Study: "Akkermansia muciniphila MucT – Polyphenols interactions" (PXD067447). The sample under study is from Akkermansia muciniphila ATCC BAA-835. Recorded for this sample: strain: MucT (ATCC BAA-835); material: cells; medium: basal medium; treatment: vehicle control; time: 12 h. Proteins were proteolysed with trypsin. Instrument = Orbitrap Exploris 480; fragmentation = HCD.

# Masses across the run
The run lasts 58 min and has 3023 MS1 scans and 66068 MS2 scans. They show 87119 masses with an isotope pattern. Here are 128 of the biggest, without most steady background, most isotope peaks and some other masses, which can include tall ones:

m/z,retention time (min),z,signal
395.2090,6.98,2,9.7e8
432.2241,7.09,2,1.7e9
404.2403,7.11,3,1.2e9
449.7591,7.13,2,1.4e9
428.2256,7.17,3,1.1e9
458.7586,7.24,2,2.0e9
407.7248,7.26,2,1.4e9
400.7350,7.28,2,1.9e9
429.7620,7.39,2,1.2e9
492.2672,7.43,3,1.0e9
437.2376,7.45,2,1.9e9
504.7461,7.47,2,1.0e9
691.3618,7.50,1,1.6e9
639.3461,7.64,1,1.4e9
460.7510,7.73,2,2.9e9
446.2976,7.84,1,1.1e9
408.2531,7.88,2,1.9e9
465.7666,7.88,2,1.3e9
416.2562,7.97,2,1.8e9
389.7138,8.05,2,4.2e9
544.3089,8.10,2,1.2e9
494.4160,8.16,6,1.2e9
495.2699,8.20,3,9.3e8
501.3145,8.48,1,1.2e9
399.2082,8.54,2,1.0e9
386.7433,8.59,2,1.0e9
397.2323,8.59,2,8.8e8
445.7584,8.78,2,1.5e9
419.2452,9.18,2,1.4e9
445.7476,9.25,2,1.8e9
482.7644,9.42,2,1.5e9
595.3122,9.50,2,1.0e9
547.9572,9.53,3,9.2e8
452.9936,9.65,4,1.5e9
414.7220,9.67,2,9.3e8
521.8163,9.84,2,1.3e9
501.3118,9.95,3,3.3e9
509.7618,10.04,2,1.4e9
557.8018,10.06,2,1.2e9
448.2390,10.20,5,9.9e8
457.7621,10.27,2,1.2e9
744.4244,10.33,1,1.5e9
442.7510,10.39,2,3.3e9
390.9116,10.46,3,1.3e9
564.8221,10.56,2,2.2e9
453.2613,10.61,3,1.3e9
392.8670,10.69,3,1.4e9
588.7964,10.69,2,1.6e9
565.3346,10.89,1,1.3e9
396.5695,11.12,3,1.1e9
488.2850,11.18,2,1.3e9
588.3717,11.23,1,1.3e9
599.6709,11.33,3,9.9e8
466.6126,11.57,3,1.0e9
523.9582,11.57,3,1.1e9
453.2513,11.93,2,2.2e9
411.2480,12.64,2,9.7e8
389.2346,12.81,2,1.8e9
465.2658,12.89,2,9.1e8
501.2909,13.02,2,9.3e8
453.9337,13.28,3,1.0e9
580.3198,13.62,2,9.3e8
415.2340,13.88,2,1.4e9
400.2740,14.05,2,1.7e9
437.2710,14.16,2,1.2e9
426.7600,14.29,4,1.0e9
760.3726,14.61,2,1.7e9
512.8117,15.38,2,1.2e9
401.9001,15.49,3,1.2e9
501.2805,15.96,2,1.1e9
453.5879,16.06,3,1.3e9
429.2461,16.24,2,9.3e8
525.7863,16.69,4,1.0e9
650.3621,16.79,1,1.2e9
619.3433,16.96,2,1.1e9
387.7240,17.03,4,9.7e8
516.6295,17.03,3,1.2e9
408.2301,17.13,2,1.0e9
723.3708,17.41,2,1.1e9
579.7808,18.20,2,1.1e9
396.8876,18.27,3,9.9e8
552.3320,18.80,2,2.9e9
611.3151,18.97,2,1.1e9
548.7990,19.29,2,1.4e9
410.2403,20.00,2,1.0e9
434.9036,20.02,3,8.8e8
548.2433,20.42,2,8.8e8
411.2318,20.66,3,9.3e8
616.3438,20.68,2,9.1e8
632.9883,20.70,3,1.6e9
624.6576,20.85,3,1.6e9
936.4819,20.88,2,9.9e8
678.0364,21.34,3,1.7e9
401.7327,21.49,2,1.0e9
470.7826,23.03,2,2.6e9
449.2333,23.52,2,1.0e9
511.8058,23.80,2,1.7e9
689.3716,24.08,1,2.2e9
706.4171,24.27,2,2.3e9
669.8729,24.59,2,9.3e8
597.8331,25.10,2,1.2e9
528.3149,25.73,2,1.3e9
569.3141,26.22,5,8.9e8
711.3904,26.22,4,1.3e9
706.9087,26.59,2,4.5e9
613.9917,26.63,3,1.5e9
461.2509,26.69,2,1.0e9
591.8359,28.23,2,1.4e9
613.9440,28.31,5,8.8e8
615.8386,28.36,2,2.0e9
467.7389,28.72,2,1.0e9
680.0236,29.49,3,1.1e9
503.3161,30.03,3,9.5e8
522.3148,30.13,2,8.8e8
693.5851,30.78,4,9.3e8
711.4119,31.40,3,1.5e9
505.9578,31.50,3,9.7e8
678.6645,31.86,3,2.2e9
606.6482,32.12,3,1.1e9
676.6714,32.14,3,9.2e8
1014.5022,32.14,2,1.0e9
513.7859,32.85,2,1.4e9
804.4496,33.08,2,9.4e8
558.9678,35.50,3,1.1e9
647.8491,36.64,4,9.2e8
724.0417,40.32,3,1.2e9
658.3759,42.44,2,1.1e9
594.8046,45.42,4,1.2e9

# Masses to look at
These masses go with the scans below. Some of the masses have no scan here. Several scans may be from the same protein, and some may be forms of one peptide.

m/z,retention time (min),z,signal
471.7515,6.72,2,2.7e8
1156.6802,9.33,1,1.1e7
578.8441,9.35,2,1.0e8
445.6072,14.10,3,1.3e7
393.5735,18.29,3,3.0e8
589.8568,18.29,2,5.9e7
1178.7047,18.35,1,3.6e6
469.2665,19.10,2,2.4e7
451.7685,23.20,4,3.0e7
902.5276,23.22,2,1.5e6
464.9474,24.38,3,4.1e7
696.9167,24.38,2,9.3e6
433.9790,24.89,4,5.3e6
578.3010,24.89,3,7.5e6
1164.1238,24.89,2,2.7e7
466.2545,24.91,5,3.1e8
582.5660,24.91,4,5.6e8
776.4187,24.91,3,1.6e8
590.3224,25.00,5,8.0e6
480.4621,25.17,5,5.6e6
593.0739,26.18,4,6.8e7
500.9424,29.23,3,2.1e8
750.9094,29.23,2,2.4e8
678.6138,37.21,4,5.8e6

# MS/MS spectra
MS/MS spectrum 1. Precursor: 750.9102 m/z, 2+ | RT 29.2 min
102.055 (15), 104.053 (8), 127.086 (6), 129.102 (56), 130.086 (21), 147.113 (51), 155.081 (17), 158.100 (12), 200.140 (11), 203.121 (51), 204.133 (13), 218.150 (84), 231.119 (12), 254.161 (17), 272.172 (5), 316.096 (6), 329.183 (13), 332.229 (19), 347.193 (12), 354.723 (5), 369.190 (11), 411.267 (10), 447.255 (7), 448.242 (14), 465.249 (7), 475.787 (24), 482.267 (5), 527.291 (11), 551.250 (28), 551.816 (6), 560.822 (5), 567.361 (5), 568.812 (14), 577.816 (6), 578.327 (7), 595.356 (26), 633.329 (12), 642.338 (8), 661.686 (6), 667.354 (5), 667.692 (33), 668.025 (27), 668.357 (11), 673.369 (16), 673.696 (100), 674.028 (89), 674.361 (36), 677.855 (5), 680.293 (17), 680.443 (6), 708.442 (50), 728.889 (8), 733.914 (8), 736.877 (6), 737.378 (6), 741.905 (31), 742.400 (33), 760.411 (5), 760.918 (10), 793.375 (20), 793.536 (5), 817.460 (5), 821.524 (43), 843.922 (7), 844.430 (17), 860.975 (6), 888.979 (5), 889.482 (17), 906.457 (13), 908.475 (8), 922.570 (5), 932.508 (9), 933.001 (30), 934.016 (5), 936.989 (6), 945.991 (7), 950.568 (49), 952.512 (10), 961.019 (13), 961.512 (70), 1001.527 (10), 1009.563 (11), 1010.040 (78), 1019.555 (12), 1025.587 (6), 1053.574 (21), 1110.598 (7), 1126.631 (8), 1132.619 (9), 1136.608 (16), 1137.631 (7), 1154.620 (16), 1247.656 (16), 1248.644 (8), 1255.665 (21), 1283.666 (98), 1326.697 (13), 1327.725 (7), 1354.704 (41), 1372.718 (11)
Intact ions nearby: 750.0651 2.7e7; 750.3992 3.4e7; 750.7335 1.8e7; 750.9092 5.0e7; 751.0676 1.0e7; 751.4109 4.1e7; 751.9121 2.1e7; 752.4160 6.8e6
Leading candidate: PRDIIILECTEAK (99%)
From: Large ribosomal subunit protein bL33 (rpmG, B2ULP6)
Fragment annotation:
102.055	imm. E
129.102	y1-H2O
130.086	y1-NH3
147.113	y1
200.140	y2-H2O
218.150	y2
254.161	b2
329.183	y3-H2O
347.193	y3
354.723	b6++
369.190	b3
411.267	b7++
448.242	y4
465.249	b4-NH3
475.787	b8++
482.267	b4
527.291	b9++
551.250	y5
567.361	a5
568.812	b10-H2O++
577.816	b10++
578.327	b5-NH3
595.356	b5
633.329	b11-H2O++
642.338	b11++
677.855	b12++
680.293	y6
680.443	a6
708.442	b6
741.905	precursor-H2O++
742.400	precursor-NH3++
793.375	y7
821.524	b7
906.457	y8
922.570	a8
950.568	b8
1001.527	y9-H2O
1019.555	y9
1025.587	a9
1053.574	b9
1126.631	a10
1132.619	y10
1136.608	b10-H2O
1154.620	b10
1247.656	y11
1255.665	a11
1283.666	b11
1354.704	b12

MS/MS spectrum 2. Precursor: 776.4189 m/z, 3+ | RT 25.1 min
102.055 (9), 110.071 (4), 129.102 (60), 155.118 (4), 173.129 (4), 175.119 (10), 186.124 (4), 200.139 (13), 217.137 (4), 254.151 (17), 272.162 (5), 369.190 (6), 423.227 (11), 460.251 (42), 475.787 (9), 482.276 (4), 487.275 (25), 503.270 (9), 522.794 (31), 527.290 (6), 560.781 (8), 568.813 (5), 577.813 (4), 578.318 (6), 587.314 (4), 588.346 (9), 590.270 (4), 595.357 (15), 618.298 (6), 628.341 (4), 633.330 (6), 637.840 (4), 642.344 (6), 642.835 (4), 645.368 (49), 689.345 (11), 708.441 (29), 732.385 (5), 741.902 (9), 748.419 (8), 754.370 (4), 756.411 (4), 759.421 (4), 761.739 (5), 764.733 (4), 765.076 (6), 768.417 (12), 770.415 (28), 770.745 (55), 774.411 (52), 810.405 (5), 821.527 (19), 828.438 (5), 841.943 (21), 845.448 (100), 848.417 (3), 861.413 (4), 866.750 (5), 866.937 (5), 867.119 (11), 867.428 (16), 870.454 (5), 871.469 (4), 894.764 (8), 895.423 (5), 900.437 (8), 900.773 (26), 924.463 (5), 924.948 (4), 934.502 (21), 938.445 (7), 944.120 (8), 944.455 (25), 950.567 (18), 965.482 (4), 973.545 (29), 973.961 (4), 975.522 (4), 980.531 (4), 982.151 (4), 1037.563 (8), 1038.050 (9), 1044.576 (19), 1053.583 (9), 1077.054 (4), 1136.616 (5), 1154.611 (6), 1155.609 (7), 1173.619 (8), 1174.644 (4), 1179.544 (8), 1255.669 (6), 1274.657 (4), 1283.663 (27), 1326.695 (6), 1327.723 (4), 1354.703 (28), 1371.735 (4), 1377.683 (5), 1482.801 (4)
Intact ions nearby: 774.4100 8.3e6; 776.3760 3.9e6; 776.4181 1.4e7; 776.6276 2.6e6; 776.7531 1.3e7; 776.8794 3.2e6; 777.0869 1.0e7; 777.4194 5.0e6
Against scan 1, this peptide measures about 826.43 Da heavier. The peaks in common include that scan's b8++, b9, b9++, b10, b10++, b11, b11++ and b12. Shifted by that mass: that scan's y1 to 973.545 (y9 here), y2 to 1044.576 (y10 here), y3 to 1173.619 (y11 here), y4 to 1274.657 (y12 here), y5 to 1377.683 (y13 here).
Leading candidate: PRDIIILECTEAKAEGKPTSR (99%)
From: Large ribosomal subunit protein bL33 (rpmG, B2ULP6)
Fragment annotation:
102.055	imm. E
175.119	y1
186.124	int GK
200.139	int AK
369.190	b3
423.227	y8++
460.251	y4
475.787	b8++
482.276	b4
487.275	y9++
522.794	y10++
527.290	b9++
568.813	b10-H2O++
577.813	b10++
587.314	y11++
588.346	y5
595.357	b5
628.341	y6-NH3
633.330	b11-H2O++
637.840	y12++
642.344	b11++
645.368	y6
689.345	y13++
708.441	b6
741.902	b13++
768.417	b14-H2O++
770.415	precursor-H2O+++
770.745	precursor-NH3+++
774.411	y7
810.405	y15++
821.527	b7
841.943	b15++
845.448	y8
870.454	b16++
934.502	b17++
950.567	b8
973.545	y9
1044.576	y10
1053.583	b9
1136.616	b10-H2O
1154.611	b10
1155.609	y11-H2O
1173.619	y11
1255.669	a11
1274.657	y12
1283.663	b11
1354.703	b12
1377.683	y13
1482.801	b13

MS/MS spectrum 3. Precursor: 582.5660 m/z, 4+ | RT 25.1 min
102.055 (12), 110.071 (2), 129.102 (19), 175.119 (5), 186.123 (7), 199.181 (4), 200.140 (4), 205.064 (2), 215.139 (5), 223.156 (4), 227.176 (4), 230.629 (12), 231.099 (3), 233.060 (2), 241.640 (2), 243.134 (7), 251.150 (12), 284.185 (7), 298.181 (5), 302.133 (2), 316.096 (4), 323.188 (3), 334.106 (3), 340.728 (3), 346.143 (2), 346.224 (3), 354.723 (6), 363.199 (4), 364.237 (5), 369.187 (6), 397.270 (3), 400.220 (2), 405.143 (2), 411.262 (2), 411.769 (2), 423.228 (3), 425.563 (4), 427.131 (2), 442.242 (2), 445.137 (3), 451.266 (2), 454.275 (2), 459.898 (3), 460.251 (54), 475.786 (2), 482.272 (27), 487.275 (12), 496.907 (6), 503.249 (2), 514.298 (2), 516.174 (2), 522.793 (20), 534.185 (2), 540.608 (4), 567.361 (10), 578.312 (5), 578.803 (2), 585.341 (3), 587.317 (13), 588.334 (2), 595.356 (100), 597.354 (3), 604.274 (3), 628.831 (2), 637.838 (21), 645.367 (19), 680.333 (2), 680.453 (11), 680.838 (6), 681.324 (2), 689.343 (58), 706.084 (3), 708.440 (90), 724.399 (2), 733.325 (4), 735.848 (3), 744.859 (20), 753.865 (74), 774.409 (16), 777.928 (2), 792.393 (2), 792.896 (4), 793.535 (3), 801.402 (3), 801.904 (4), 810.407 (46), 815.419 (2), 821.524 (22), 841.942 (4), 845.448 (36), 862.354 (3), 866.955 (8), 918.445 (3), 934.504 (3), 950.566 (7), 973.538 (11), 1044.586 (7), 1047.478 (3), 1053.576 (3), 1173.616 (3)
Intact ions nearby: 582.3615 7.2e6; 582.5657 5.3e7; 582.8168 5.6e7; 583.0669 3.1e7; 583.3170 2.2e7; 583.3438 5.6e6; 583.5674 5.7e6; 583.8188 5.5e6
Same neutral mass as scan 2, at another charge and at about the same time. Recurring here: that scan's y9++, y10, y10++, y11, y11++, y12++, y13++ and y15++.
Leading candidate: PRDIIILECTEAKAEGKPTSR (99%)
From: Large ribosomal subunit protein bL33 (rpmG, B2ULP6)
Fragment annotation:
102.055	imm. E
175.119	y1
186.123	int GK
199.181	int II-CO
200.140	int AK
205.064	int CT
215.139	int LE-CO
227.176	int II
230.629	y4++
231.099	int TE
233.060	int EC
241.640	b4++
243.134	int LE
298.181	b5++
302.133	int TEA
316.096	int ECT-H2O
323.188	y6++
334.106	int ECT
346.143	int LEC
354.723	b6++
363.199	y3
369.187	b3
400.220	int EAKA
405.143	int CTEA
411.262	b7++
423.228	y8++
425.563	y12+++
442.242	y4-H2O
454.275	a4
459.898	y13+++
460.251	y4
475.786	b8++
482.272	b4
487.275	y9++
522.793	y10++
540.608	y15+++
567.361	a5
578.803	y11-NH3++
587.317	y11++
595.356	b5
628.831	y12-H2O++
637.838	y12++
645.367	y6
680.333	y13-H2O++
689.343	y13++
708.440	b6
744.859	y14-H2O++
753.865	y14++
774.409	y7
801.402	y15-H2O++
801.904	y15-H2O++ isotope
810.407	y15++
821.524	b7
841.942	b15++
845.448	y8
866.955	y16++
934.504	b17++
950.566	b8
973.538	y9
1044.586	y10
1053.576	b9
1173.616	y11

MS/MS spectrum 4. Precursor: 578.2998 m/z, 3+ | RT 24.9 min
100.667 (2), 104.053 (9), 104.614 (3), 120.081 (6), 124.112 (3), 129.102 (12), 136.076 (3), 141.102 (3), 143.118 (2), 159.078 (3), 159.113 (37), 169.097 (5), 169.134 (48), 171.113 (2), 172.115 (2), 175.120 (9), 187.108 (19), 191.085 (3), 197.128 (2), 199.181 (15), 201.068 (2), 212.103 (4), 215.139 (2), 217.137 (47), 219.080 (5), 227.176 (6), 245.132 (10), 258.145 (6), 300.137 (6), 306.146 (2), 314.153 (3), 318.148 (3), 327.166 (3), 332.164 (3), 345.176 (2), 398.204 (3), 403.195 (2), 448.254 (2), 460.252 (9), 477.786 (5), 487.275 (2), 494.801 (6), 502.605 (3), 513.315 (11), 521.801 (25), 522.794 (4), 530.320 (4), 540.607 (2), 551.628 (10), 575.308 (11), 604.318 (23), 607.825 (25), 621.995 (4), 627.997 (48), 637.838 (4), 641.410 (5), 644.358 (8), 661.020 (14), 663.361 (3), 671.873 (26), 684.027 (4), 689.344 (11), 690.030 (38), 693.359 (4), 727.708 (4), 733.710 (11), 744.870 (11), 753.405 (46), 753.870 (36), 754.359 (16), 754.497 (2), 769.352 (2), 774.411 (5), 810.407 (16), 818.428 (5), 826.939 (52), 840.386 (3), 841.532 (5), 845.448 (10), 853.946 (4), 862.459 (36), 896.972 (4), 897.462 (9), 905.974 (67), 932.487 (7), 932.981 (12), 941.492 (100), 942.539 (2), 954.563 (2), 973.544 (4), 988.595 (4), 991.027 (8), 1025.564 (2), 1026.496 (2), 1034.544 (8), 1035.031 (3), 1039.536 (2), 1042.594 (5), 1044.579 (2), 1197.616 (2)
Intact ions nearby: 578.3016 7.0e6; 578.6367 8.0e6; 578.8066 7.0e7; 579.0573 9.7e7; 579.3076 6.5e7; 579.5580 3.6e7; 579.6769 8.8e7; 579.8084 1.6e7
Against scan 2, this peptide measures about 594.36 Da lighter. The two peak together, so the shorter may have broken off the longer in the ion source. The peaks in common include that scan's y8, y9, y9++, y10, y10++, y12++, y13++ and y15++. Shifted by that mass: scan 2's b7 to 227.176 (b2 here).
Leading candidate: ILECTEAKAEGKPTSR (95%)
From: Large ribosomal subunit protein bL33 (rpmG, B2ULP6)
Fragment annotation:
175.120	y1
199.181	a2
227.176	b2
460.252	y4
487.275	y9++
522.794	y10++
540.607	y15+++
637.838	y12++
689.344	y13++
753.870	y14++
774.411	y7
810.407	y15++
845.448	y8
973.544	y9
1044.579	y10

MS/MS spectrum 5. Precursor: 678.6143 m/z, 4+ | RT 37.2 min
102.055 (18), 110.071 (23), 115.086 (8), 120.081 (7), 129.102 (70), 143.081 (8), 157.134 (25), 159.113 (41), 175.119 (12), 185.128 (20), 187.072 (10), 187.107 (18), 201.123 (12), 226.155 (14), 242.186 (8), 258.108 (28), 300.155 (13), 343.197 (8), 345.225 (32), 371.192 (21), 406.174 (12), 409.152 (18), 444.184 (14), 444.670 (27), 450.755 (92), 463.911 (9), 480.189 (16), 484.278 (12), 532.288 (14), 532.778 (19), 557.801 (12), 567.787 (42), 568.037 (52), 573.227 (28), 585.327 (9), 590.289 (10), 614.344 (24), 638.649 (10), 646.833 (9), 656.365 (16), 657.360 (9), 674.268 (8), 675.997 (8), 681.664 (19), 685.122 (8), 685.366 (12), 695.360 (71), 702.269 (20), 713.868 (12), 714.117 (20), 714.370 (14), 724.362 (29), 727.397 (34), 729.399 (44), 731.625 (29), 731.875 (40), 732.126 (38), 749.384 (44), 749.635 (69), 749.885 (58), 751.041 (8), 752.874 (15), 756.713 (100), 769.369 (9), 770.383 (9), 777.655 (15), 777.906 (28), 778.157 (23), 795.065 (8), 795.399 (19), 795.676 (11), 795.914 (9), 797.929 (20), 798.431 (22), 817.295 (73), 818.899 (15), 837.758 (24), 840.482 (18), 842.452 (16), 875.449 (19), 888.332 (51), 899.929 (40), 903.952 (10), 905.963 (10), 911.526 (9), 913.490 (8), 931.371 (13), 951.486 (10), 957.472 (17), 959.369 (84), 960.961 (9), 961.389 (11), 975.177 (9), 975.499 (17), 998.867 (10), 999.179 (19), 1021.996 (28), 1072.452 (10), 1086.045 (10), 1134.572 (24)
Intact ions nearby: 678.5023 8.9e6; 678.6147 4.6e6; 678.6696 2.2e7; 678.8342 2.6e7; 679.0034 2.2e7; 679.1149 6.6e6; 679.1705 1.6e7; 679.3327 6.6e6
Leading candidate: SVILKHLDGLMDPLDGYVEIDGRR (90%)
From: ABC transporter related (Amuc_0160, B2ULW0)
Fragment annotation:
102.055	imm. E
110.071	imm. H
159.113	a2
175.119	y1
187.107	b2
463.911	y12+++
532.778	y9++
590.289	y10++
646.833	y11++
695.360	y12++
724.362	y19+++
752.874	y13++
842.452	y22+++
960.961	y17++
975.499	b18-NH3++
1086.045	y19++

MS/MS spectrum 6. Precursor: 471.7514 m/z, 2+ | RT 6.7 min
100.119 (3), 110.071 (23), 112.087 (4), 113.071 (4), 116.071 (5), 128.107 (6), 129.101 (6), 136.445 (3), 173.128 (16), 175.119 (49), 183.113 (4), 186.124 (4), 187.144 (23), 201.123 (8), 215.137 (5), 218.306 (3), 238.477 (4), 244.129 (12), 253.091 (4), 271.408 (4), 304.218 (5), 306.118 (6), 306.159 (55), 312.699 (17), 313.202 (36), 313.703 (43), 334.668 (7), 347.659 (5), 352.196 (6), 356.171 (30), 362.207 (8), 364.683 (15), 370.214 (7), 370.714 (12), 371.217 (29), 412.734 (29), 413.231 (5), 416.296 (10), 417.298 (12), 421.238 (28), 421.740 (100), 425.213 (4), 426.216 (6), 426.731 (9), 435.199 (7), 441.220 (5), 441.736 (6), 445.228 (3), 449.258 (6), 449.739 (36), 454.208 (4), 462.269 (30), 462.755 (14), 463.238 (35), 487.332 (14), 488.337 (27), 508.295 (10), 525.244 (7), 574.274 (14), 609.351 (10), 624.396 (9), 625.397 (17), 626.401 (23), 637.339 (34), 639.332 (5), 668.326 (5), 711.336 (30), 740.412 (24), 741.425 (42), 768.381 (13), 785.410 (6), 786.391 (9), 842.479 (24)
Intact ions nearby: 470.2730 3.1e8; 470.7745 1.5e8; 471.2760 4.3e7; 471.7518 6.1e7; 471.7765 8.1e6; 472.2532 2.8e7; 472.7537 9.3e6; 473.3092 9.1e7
Leading candidate: TLHREMR (90%)
From: Large ribosomal subunit protein bL33 (rpmG, B2ULP6)
Fragment annotation:
110.071	imm. H
112.087	imm. R-NH3
175.119	y1
187.144	a2
215.137	b2
306.159	y2
352.196	b3
356.171	y5-NH3++
364.683	y5++
435.199	y3
463.238	precursor-NH3++
508.295	b4
574.274	y4-NH3
637.339	b5
711.336	y5-NH3
768.381	b6

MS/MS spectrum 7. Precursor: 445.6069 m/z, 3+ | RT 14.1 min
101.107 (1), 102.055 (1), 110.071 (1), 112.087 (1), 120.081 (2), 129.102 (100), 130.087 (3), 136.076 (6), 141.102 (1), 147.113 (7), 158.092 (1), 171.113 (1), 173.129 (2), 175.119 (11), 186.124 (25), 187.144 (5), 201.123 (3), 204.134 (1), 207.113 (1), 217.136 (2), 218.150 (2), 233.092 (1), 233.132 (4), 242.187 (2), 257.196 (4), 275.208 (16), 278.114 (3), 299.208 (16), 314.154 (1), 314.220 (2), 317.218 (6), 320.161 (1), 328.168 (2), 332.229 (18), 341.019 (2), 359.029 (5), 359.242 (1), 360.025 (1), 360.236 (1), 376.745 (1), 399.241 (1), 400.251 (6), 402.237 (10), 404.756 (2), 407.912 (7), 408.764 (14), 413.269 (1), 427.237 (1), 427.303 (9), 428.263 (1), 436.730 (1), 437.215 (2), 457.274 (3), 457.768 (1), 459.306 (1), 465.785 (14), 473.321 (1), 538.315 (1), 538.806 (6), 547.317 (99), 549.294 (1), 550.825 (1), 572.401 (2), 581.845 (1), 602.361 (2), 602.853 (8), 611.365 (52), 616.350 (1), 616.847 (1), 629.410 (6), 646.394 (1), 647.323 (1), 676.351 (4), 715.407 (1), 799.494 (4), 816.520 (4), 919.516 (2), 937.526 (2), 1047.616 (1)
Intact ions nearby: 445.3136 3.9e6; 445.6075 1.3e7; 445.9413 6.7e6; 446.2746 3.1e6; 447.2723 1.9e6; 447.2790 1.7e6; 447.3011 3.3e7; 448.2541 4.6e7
Leading candidate: IKYNPFLKRR (99%)
From: Large ribosomal subunit protein bL33 (rpmG, B2ULP6)
Fragment annotation:
101.107	imm. K
112.087	imm. R-NH3
120.081	imm. F
136.076	imm. Y
158.092	y1-NH3
175.119	y1
242.187	b2
278.114	int YN
360.236	y5++
400.251	y6-NH3++
407.912	y9+++
408.764	y6++
457.274	y7-NH3++
465.785	y7++
538.806	y8-NH3++
547.317	y8++
572.401	y4
602.853	y9-NH3++
611.365	y9++
616.350	b5
799.494	y6-NH3
816.520	y6

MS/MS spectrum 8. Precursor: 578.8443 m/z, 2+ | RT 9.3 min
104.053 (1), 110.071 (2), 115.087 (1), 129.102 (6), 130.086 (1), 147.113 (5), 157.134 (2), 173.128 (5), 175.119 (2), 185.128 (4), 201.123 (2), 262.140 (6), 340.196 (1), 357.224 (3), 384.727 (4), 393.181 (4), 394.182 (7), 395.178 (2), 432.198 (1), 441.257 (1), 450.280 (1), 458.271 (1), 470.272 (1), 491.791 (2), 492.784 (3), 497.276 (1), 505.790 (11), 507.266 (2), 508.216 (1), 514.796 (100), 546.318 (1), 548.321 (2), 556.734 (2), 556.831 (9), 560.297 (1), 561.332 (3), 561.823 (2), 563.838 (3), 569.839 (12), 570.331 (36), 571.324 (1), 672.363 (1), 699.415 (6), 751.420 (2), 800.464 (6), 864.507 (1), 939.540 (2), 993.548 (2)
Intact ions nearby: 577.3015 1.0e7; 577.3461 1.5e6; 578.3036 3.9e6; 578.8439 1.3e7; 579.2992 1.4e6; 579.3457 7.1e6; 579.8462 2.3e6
Leading candidate: SLRTPGRLEK (99%)
From: Large ribosomal subunit protein bL33 (rpmG, B2ULP6)
Fragment annotation:
129.102	y1-H2O
130.086	y1-NH3
147.113	y1
173.128	a2
201.123	b2
340.196	b3-NH3
357.224	b3
384.727	b7++
458.271	b4
470.272	y8-NH3++
497.276	b9-NH3++
505.790	b9++
569.839	precursor-H2O++
570.331	precursor-NH3++
699.415	y6
751.420	b7-NH3
800.464	y7
864.507	b8-NH3
939.540	y8-NH3
993.548	b9-NH3

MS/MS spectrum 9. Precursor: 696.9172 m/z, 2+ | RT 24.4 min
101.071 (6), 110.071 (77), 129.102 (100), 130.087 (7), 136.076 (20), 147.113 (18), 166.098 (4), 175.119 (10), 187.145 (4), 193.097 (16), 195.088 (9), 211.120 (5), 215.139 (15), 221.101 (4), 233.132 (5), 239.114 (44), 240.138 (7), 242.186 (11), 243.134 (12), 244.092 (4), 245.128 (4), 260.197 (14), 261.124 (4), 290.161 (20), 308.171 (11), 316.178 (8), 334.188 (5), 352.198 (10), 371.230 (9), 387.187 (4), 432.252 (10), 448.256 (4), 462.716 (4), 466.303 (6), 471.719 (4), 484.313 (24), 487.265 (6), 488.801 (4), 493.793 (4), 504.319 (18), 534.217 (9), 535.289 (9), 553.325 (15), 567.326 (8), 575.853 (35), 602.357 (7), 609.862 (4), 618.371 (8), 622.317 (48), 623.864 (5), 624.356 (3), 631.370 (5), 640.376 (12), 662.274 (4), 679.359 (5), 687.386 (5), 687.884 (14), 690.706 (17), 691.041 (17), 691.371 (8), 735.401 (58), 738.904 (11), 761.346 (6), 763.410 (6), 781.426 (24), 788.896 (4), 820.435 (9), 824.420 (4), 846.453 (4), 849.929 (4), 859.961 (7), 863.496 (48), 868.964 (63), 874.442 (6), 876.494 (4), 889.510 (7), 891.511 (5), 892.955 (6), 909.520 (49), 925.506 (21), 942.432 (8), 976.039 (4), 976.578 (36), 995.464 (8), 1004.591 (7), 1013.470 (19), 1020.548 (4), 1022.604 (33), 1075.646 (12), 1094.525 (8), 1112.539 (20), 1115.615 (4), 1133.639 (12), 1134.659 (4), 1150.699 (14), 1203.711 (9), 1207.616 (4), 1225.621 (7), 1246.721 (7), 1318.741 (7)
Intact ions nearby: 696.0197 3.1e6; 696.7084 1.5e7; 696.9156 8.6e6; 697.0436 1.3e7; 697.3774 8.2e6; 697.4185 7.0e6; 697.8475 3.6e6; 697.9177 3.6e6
Leading candidate: LEKIKYNPFLK (99%)
From: Large ribosomal subunit protein bL33 (rpmG, B2ULP6)
Fragment annotation:
129.102	y1-H2O
130.087	y1-NH3
136.076	imm. Y
147.113	y1
215.139	a2
242.186	y2-H2O
243.134	b2
260.197	y2
371.230	b3
466.303	b4-H2O
484.313	b4
504.319	y4
567.326	b9++
575.853	y9++
623.864	b10++
631.370	y10-H2O++
640.376	y10++
781.426	y6
889.510	b7
909.520	y7
1022.604	y8
1133.639	b9
1150.699	y9
1246.721	b10
Probably mixed in: HTLPYGTDGAVIKISSTATR (3+), giving y1 175.119, b2 239.114, b3 352.198, y6 622.317, y7 735.401, y8 863.496, b9 942.432, y9 976.578, b10 1013.470, y10 1075.646, b11 1112.539, y12 1203.711, b12 1225.621, y13 1318.741

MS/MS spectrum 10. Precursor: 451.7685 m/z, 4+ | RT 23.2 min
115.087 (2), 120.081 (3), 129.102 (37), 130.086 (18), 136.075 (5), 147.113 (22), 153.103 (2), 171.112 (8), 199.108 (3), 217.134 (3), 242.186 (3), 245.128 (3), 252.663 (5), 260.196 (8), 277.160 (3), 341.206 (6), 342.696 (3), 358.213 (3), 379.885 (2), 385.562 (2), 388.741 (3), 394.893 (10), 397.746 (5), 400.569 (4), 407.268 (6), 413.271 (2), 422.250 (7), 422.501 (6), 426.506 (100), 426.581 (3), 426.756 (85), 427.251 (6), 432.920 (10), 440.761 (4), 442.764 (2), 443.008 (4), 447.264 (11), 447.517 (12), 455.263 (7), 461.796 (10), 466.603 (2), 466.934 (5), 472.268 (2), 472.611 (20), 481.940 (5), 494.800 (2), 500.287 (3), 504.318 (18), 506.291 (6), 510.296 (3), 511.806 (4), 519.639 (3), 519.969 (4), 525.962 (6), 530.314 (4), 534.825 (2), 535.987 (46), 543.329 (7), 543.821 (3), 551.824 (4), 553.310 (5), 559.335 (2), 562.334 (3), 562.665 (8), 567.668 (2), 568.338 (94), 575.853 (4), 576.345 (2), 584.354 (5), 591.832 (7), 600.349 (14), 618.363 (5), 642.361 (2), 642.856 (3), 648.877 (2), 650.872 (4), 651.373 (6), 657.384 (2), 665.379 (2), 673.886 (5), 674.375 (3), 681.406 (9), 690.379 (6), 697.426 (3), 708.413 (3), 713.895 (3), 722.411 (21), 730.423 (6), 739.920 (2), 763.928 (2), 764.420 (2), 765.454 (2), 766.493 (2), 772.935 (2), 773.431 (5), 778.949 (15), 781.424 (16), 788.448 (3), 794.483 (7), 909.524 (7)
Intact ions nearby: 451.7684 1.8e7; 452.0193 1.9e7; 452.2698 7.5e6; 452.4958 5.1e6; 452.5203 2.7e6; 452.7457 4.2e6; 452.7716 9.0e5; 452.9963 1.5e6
Compared with scan 9, this peptide measures about 411.23 Da heavier. Recurring here: scan 9's y1, y2, y4, y6, y7 and y9++. Moved by the same mass, divided by the ion's charge: that scan's b9++ to 772.935 (b13++ here).
Leading candidate: TPGRLEKIKYNPFLK (99%)
From: Large ribosomal subunit protein bL33 (rpmG, B2ULP6)
Fragment annotation:
120.081	imm. F
129.102	y1-H2O
130.086	y1-NH3
136.075	imm. Y
147.113	y1
171.112	a2
199.108	b2
242.186	y2-H2O
252.663	y4++
260.196	y2
358.213	int PFL
407.268	y3
426.506	y14++++
426.756	y14++++ isotope
427.251	y10+++
447.264	precursor-H2O++++
447.517	precursor-NH3++++
455.263	y7++
466.603	b12+++
504.318	y4
511.806	y8++
535.987	y13+++
553.310	int PGRLE
568.338	y14+++
575.853	y9++
618.363	y5
642.361	b11-NH3++
650.872	b11++
651.373	b11++ isotope
681.406	int PGRLEK
763.928	b13-H2O++
764.420	b13-NH3++
772.935	b13++
781.424	y6
909.524	y7

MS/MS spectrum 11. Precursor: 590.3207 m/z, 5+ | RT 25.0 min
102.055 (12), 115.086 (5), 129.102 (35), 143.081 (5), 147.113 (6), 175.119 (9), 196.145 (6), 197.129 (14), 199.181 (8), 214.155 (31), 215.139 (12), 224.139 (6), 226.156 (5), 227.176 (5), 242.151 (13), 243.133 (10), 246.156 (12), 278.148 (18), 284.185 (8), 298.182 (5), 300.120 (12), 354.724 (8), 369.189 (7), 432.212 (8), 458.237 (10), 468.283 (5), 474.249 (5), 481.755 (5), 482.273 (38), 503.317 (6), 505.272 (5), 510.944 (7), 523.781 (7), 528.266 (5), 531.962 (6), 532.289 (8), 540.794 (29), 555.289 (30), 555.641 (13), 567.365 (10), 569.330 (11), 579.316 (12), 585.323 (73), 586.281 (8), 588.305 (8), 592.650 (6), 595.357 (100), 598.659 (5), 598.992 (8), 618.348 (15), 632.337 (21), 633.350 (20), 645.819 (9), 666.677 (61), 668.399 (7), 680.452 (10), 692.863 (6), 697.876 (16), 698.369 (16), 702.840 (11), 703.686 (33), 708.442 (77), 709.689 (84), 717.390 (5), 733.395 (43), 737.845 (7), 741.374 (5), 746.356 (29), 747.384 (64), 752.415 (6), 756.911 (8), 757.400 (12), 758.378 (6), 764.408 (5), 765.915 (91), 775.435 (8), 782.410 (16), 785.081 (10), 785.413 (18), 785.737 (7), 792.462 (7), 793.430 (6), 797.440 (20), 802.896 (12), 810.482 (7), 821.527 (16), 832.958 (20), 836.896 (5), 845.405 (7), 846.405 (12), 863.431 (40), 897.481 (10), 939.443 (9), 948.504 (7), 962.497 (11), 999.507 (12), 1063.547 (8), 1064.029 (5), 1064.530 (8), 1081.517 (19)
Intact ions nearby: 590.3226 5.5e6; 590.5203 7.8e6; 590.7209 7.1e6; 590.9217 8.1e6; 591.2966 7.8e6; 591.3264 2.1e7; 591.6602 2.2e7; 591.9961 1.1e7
Against scan 3, this peptide measures about 620.33 Da heavier. Recurring here: that scan's b3, b4, b5, b5++, b6, b6++, b7 and y1. Shifted by that mass, divided by the ion's charge: that scan's y4++ to 540.794 (y9++ here), y6++ to 633.350 (y11++ here), y8++ to 733.395 (y13++ here), y9++ to 797.440 (y14++ here), y10++ to 832.958 (y15++ here).
Leading candidate: PRDIIILECTEAKAEGKPTSRYVTTR (99%)
From: Large ribosomal subunit protein bL33 (rpmG, B2ULP6)
Fragment annotation:
102.055	imm. E
175.119	y1
199.181	int II-CO
215.139	int LE-CO
226.156	int KP
227.176	int II
243.133	int LE
298.182	b5++
354.724	b6++
369.189	b3
482.273	b4
531.962	y14+++
540.794	y9++
555.641	y15+++
567.365	a5
595.357	b5
598.659	y16+++
598.992	y16+++ isotope
632.337	y17+++
633.350	y11++
666.677	y18+++
697.876	y12++
708.442	b6
709.689	y19+++
733.395	y13++
747.384	y20+++
785.081	y21+++
785.413	y21+++ isotope
797.440	y14++
821.527	b7
832.958	y15++
897.481	y16++
999.507	y18++
1063.547	y9-NH3
1064.029	y19++
1064.530	y19++ isotope

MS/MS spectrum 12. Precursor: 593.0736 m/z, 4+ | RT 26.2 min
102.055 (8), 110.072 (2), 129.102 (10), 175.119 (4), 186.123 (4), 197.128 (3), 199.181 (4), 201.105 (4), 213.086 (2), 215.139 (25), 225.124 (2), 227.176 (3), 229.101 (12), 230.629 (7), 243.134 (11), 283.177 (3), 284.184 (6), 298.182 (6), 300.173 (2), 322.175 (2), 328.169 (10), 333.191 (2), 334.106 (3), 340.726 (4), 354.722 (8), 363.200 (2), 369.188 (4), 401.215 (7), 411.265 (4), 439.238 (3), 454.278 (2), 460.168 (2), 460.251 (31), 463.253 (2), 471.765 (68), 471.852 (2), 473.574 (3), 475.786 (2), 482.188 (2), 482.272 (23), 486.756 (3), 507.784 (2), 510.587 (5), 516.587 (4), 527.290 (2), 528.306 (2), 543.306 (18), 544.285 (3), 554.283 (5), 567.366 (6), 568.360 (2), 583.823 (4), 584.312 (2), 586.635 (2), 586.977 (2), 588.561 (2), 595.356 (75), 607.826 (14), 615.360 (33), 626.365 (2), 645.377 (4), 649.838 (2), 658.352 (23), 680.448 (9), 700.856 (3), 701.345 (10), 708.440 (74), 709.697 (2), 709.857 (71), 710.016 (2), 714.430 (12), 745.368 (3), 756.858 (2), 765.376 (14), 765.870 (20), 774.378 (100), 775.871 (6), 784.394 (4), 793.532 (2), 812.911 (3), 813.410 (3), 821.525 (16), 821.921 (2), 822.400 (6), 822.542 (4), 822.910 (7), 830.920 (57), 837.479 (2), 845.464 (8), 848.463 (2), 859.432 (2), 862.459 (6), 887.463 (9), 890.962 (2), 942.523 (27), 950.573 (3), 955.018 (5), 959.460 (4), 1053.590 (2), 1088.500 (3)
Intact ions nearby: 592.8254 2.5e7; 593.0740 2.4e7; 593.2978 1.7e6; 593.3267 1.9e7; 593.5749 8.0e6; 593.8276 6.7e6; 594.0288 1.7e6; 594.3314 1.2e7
Against scan 3, this peptide measures about 42.03 Da heavier. Shared peaks include that scan's b7, b7++, b8, b8++, y1, y3, y4 and y4++. Moved by the same mass: scan 3's y8 to 887.463.
Leading candidate: PRDIIILECTEAKAEGK(ac)PTSR (55%) or PRDIIILECTEAK(ac)AEGKPTSR (35%)
Positional isomers that this scan does not fully resolve.
From: Large ribosomal subunit protein bL33 (rpmG, B2ULP6)
Fragment annotation for the leading candidate:
102.055	imm. E
175.119	y1
230.629	y4++
298.182	b5++
334.106	int ECT
354.722	b6++
363.200	y3
369.188	b3
411.265	b7++
454.278	a4
460.251	y4
475.786	b8++
482.272	b4
527.290	b9++
567.366	a5
588.561	precursor-H2O++++
595.356	b5
649.838	y12-H2O++
680.448	a6
701.345	y13-H2O++
708.440	b6
765.870	y14-H2O++
793.532	a7
821.525	b7
822.400	y15-H2O++
887.463	y8
950.573	b8

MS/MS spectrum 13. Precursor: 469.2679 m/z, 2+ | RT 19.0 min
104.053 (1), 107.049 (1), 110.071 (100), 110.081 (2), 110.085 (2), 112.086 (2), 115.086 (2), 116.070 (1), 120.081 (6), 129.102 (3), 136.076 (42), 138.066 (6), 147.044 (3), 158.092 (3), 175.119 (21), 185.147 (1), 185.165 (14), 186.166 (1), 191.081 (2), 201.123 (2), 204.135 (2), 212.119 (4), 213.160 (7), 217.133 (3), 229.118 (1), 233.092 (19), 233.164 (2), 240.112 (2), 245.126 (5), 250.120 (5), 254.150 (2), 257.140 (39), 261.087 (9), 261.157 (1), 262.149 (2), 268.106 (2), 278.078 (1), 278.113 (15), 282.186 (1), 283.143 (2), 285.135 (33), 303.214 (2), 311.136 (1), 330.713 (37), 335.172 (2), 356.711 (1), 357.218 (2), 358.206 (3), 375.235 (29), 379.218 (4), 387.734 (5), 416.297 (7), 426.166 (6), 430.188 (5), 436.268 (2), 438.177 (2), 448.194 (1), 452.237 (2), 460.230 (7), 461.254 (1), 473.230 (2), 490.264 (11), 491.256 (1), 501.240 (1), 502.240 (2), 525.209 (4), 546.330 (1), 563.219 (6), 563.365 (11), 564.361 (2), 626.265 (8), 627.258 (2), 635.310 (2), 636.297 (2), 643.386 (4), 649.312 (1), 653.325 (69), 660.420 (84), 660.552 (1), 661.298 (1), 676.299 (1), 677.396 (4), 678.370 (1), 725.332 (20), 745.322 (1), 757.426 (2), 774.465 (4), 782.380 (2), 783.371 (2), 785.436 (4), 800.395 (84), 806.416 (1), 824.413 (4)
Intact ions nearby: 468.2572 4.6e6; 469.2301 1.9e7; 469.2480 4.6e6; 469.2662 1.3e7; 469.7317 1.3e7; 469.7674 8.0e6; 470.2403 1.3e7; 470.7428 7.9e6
Leading candidate: YNPFLKR (99%)
From: Large ribosomal subunit protein bL33 (rpmG, B2ULP6)
Fragment annotation:
112.086	imm. R-NH3
120.081	imm. F
136.076	imm. Y
158.092	y1-NH3
175.119	y1
250.120	a2
261.087	b2-NH3
278.113	b2
282.186	y4++
303.214	y2
330.713	y5++
379.218	y6-NH3++
387.734	y6++
416.297	y3
563.365	y4
643.386	y5-NH3
660.420	y5
774.465	y6
Probably mixed in: HFYDLSR (2+), giving y2 262.149, b2 285.135, y3 375.235, b3 448.194, y4 490.264, y5 653.325, y6 800.395

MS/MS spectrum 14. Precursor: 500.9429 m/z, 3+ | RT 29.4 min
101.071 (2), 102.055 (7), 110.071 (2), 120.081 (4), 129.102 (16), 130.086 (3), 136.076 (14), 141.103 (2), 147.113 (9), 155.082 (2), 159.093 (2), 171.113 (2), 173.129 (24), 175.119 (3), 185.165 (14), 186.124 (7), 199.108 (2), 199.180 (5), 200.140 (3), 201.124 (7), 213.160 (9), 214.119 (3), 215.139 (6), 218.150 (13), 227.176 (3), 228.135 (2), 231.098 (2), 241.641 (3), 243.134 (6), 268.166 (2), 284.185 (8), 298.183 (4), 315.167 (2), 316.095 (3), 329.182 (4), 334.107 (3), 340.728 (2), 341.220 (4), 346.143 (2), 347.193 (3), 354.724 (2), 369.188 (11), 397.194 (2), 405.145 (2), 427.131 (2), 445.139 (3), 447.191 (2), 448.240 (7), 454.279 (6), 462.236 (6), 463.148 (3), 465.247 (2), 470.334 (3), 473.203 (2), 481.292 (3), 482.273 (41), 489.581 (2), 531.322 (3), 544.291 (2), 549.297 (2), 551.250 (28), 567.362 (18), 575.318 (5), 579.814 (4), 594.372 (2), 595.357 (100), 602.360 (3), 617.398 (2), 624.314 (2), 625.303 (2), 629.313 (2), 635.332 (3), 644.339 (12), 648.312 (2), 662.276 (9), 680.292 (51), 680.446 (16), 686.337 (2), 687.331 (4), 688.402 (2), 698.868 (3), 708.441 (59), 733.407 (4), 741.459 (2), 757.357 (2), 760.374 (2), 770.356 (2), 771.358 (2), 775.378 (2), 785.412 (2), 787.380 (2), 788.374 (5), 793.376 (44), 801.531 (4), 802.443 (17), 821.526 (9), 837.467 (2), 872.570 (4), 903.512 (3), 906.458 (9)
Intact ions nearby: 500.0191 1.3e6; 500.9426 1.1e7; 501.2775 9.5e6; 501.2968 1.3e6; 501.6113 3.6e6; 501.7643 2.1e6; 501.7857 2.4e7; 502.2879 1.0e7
The same neutral mass as scan 1, in a different charge state and at about the same time. Recurring here: scan 1's y1, y2, y3, y4, y5, y6, y7 and y8.
Leading candidate: PRDIIILECTEAK (99%)
From: Large ribosomal subunit protein bL33 (rpmG, B2ULP6)
Fragment annotation:
102.055	imm. E
129.102	y1-H2O
130.086	y1-NH3
147.113	y1
199.180	int II-CO
200.140	y2-H2O
201.124	y2-NH3
215.139	int LE-CO
218.150	y2
227.176	int II
231.098	int TE
241.641	b4++
243.134	int LE
298.183	b5++
316.095	int ECT-H2O
329.182	y3-H2O
334.107	int ECT
346.143	int LEC
347.193	y3
354.724	b6++
369.188	b3
397.194	y7++
405.145	int CTEA
447.191	int LECT
448.240	y4
454.279	a4
463.148	int ECTE
465.247	b4-NH3
482.273	b4
551.250	y5
567.362	a5
595.357	b5
662.276	y6-H2O
680.292	y6
680.446	a6
708.441	b6
793.376	y7
821.526	b7
906.458	y8

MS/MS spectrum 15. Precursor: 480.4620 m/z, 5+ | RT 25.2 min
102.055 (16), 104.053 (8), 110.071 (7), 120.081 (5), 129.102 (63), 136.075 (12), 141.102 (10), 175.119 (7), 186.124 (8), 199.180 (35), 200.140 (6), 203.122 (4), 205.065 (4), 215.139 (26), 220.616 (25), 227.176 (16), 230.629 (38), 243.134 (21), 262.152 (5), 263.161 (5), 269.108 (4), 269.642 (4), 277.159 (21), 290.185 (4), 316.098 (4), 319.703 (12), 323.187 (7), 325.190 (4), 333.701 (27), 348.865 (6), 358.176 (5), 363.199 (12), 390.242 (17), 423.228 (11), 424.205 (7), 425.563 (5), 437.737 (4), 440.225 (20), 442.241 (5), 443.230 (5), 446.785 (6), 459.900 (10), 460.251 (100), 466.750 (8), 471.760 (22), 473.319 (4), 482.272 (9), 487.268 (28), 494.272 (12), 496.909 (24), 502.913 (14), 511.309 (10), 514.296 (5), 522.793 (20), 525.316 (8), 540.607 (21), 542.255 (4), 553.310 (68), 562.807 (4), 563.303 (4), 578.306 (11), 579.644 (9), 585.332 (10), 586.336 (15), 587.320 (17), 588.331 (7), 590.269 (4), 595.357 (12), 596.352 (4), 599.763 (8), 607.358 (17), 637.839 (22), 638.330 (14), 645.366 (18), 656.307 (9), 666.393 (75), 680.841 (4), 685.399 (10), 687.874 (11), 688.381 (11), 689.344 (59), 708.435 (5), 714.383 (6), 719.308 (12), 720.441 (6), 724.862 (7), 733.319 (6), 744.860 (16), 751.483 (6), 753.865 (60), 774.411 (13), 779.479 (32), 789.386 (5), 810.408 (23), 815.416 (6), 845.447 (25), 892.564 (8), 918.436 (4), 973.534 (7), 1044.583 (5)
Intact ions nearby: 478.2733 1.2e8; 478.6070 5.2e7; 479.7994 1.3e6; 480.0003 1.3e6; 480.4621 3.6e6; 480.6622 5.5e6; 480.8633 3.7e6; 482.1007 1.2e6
Leading candidate: no confident match

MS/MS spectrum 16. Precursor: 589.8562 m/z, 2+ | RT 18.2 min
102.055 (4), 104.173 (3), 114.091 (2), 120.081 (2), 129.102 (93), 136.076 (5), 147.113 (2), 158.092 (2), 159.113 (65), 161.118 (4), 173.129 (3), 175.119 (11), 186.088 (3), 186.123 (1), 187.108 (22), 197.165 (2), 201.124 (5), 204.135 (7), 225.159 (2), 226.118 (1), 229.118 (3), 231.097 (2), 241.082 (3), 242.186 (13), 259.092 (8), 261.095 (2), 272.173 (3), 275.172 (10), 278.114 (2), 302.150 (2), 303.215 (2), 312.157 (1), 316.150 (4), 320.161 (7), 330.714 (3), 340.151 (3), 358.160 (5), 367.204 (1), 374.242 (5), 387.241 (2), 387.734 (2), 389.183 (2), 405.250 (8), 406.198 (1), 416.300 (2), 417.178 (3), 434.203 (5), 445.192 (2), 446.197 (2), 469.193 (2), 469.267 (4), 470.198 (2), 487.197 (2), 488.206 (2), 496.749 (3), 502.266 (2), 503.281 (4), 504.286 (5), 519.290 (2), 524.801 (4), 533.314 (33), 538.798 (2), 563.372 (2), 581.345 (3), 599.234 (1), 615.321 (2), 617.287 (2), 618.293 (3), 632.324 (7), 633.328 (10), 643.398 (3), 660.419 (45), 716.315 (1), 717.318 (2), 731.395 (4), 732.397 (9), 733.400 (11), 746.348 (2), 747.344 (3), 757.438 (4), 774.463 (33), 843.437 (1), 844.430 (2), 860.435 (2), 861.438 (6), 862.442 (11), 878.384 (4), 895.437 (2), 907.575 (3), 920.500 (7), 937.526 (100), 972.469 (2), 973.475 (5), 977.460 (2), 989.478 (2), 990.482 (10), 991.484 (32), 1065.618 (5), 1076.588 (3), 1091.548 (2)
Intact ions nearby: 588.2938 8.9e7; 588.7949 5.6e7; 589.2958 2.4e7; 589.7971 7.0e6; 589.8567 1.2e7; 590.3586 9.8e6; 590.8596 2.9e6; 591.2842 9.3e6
Compared with scan 7, this peptide measures about 156.10 Da lighter. The peaks in common include that scan's b2 and y1. Shifted by that mass, divided by the ion's charge: that scan's y4 to 416.300 (y3 here), y6 to 660.419 (y5 here), y6++ to 330.714 (y5++ here), y7++ to 387.734 (y6++ here), y8++ to 469.267 (y7++ here).
Leading candidate: IKYNPFLKR (99%)
From: Large ribosomal subunit protein bL33 (rpmG, B2ULP6)
Fragment annotation:
120.081	imm. F
136.076	imm. Y
158.092	y1-NH3
175.119	y1
225.159	b2-NH3
242.186	b2
303.215	y2
330.714	y5++
387.241	b3-H2O
387.734	y6++
405.250	b3
416.300	y3
469.267	y7++
502.266	b4-NH3
519.290	b4
524.801	y8-NH3++
533.314	y8++
563.372	y4
581.345	precursor-NH3++
643.398	y5-NH3
660.419	y5
757.438	y6-NH3
774.463	y6
920.500	y7-NH3
937.526	y7
1065.618	y8
Probably mixed in: SVEEVEEVAGK (2+), giving y1 147.113, b2 187.108, y2 204.135, y3 275.172, b3 316.150, y4 374.242, b4 445.192, y5 503.281, y6 632.324, y7 731.395, y8 860.435, y9 989.478

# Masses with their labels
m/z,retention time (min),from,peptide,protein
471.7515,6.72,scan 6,TLHREMR,rpmG
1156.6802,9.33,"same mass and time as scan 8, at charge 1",SLRTPGRLEK,rpmG
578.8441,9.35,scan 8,SLRTPGRLEK,rpmG
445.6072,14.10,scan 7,IKYNPFLKRR,rpmG
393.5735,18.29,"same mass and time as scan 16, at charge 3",IKYNPFLKR,rpmG
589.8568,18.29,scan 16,IKYNPFLKR,rpmG
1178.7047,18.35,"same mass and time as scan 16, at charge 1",IKYNPFLKR,rpmG
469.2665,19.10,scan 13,YNPFLKR,rpmG
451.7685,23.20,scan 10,TPGRLEKIKYNPFLK,rpmG
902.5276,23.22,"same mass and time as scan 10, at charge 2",TPGRLEKIKYNPFLK,rpmG
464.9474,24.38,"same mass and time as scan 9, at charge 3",LEKIKYNPFLK,rpmG
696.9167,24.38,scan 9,LEKIKYNPFLK,rpmG
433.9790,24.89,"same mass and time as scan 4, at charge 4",ILECTEAKAEGKPTSR,rpmG
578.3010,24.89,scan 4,ILECTEAKAEGKPTSR,rpmG
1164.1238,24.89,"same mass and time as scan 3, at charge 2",PRDIIILECTEAKAEGKPTSR,rpmG
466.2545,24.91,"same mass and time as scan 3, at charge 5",PRDIIILECTEAKAEGKPTSR,rpmG
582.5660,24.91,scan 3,PRDIIILECTEAKAEGKPTSR,rpmG
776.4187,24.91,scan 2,PRDIIILECTEAKAEGKPTSR,rpmG
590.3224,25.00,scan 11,PRDIIILECTEAKAEGKPTSRYVTTR,rpmG
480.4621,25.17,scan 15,unlabelled,-
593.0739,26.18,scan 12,PRDIIILECTEAKAEGK(ac)PTSR (site uncertain),rpmG
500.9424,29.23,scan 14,PRDIIILECTEAK,rpmG
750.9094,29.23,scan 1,PRDIIILECTEAK,rpmG
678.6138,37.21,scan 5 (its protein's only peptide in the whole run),SVILKHLDGLMDPLDGYVEIDGRR,ABC transporter related (B2ULW0) (rests on one peptide)

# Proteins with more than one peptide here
- Scans 1, 2, 3, 4, 6, 7, 8, 9, 10, 11, 12, 13, 14 and 16: 11 peptides of Large ribosomal subunit protein bL33 (rpmG, B2ULP6). These scans cover residues 2-27 and 31-57 of its 57 residues.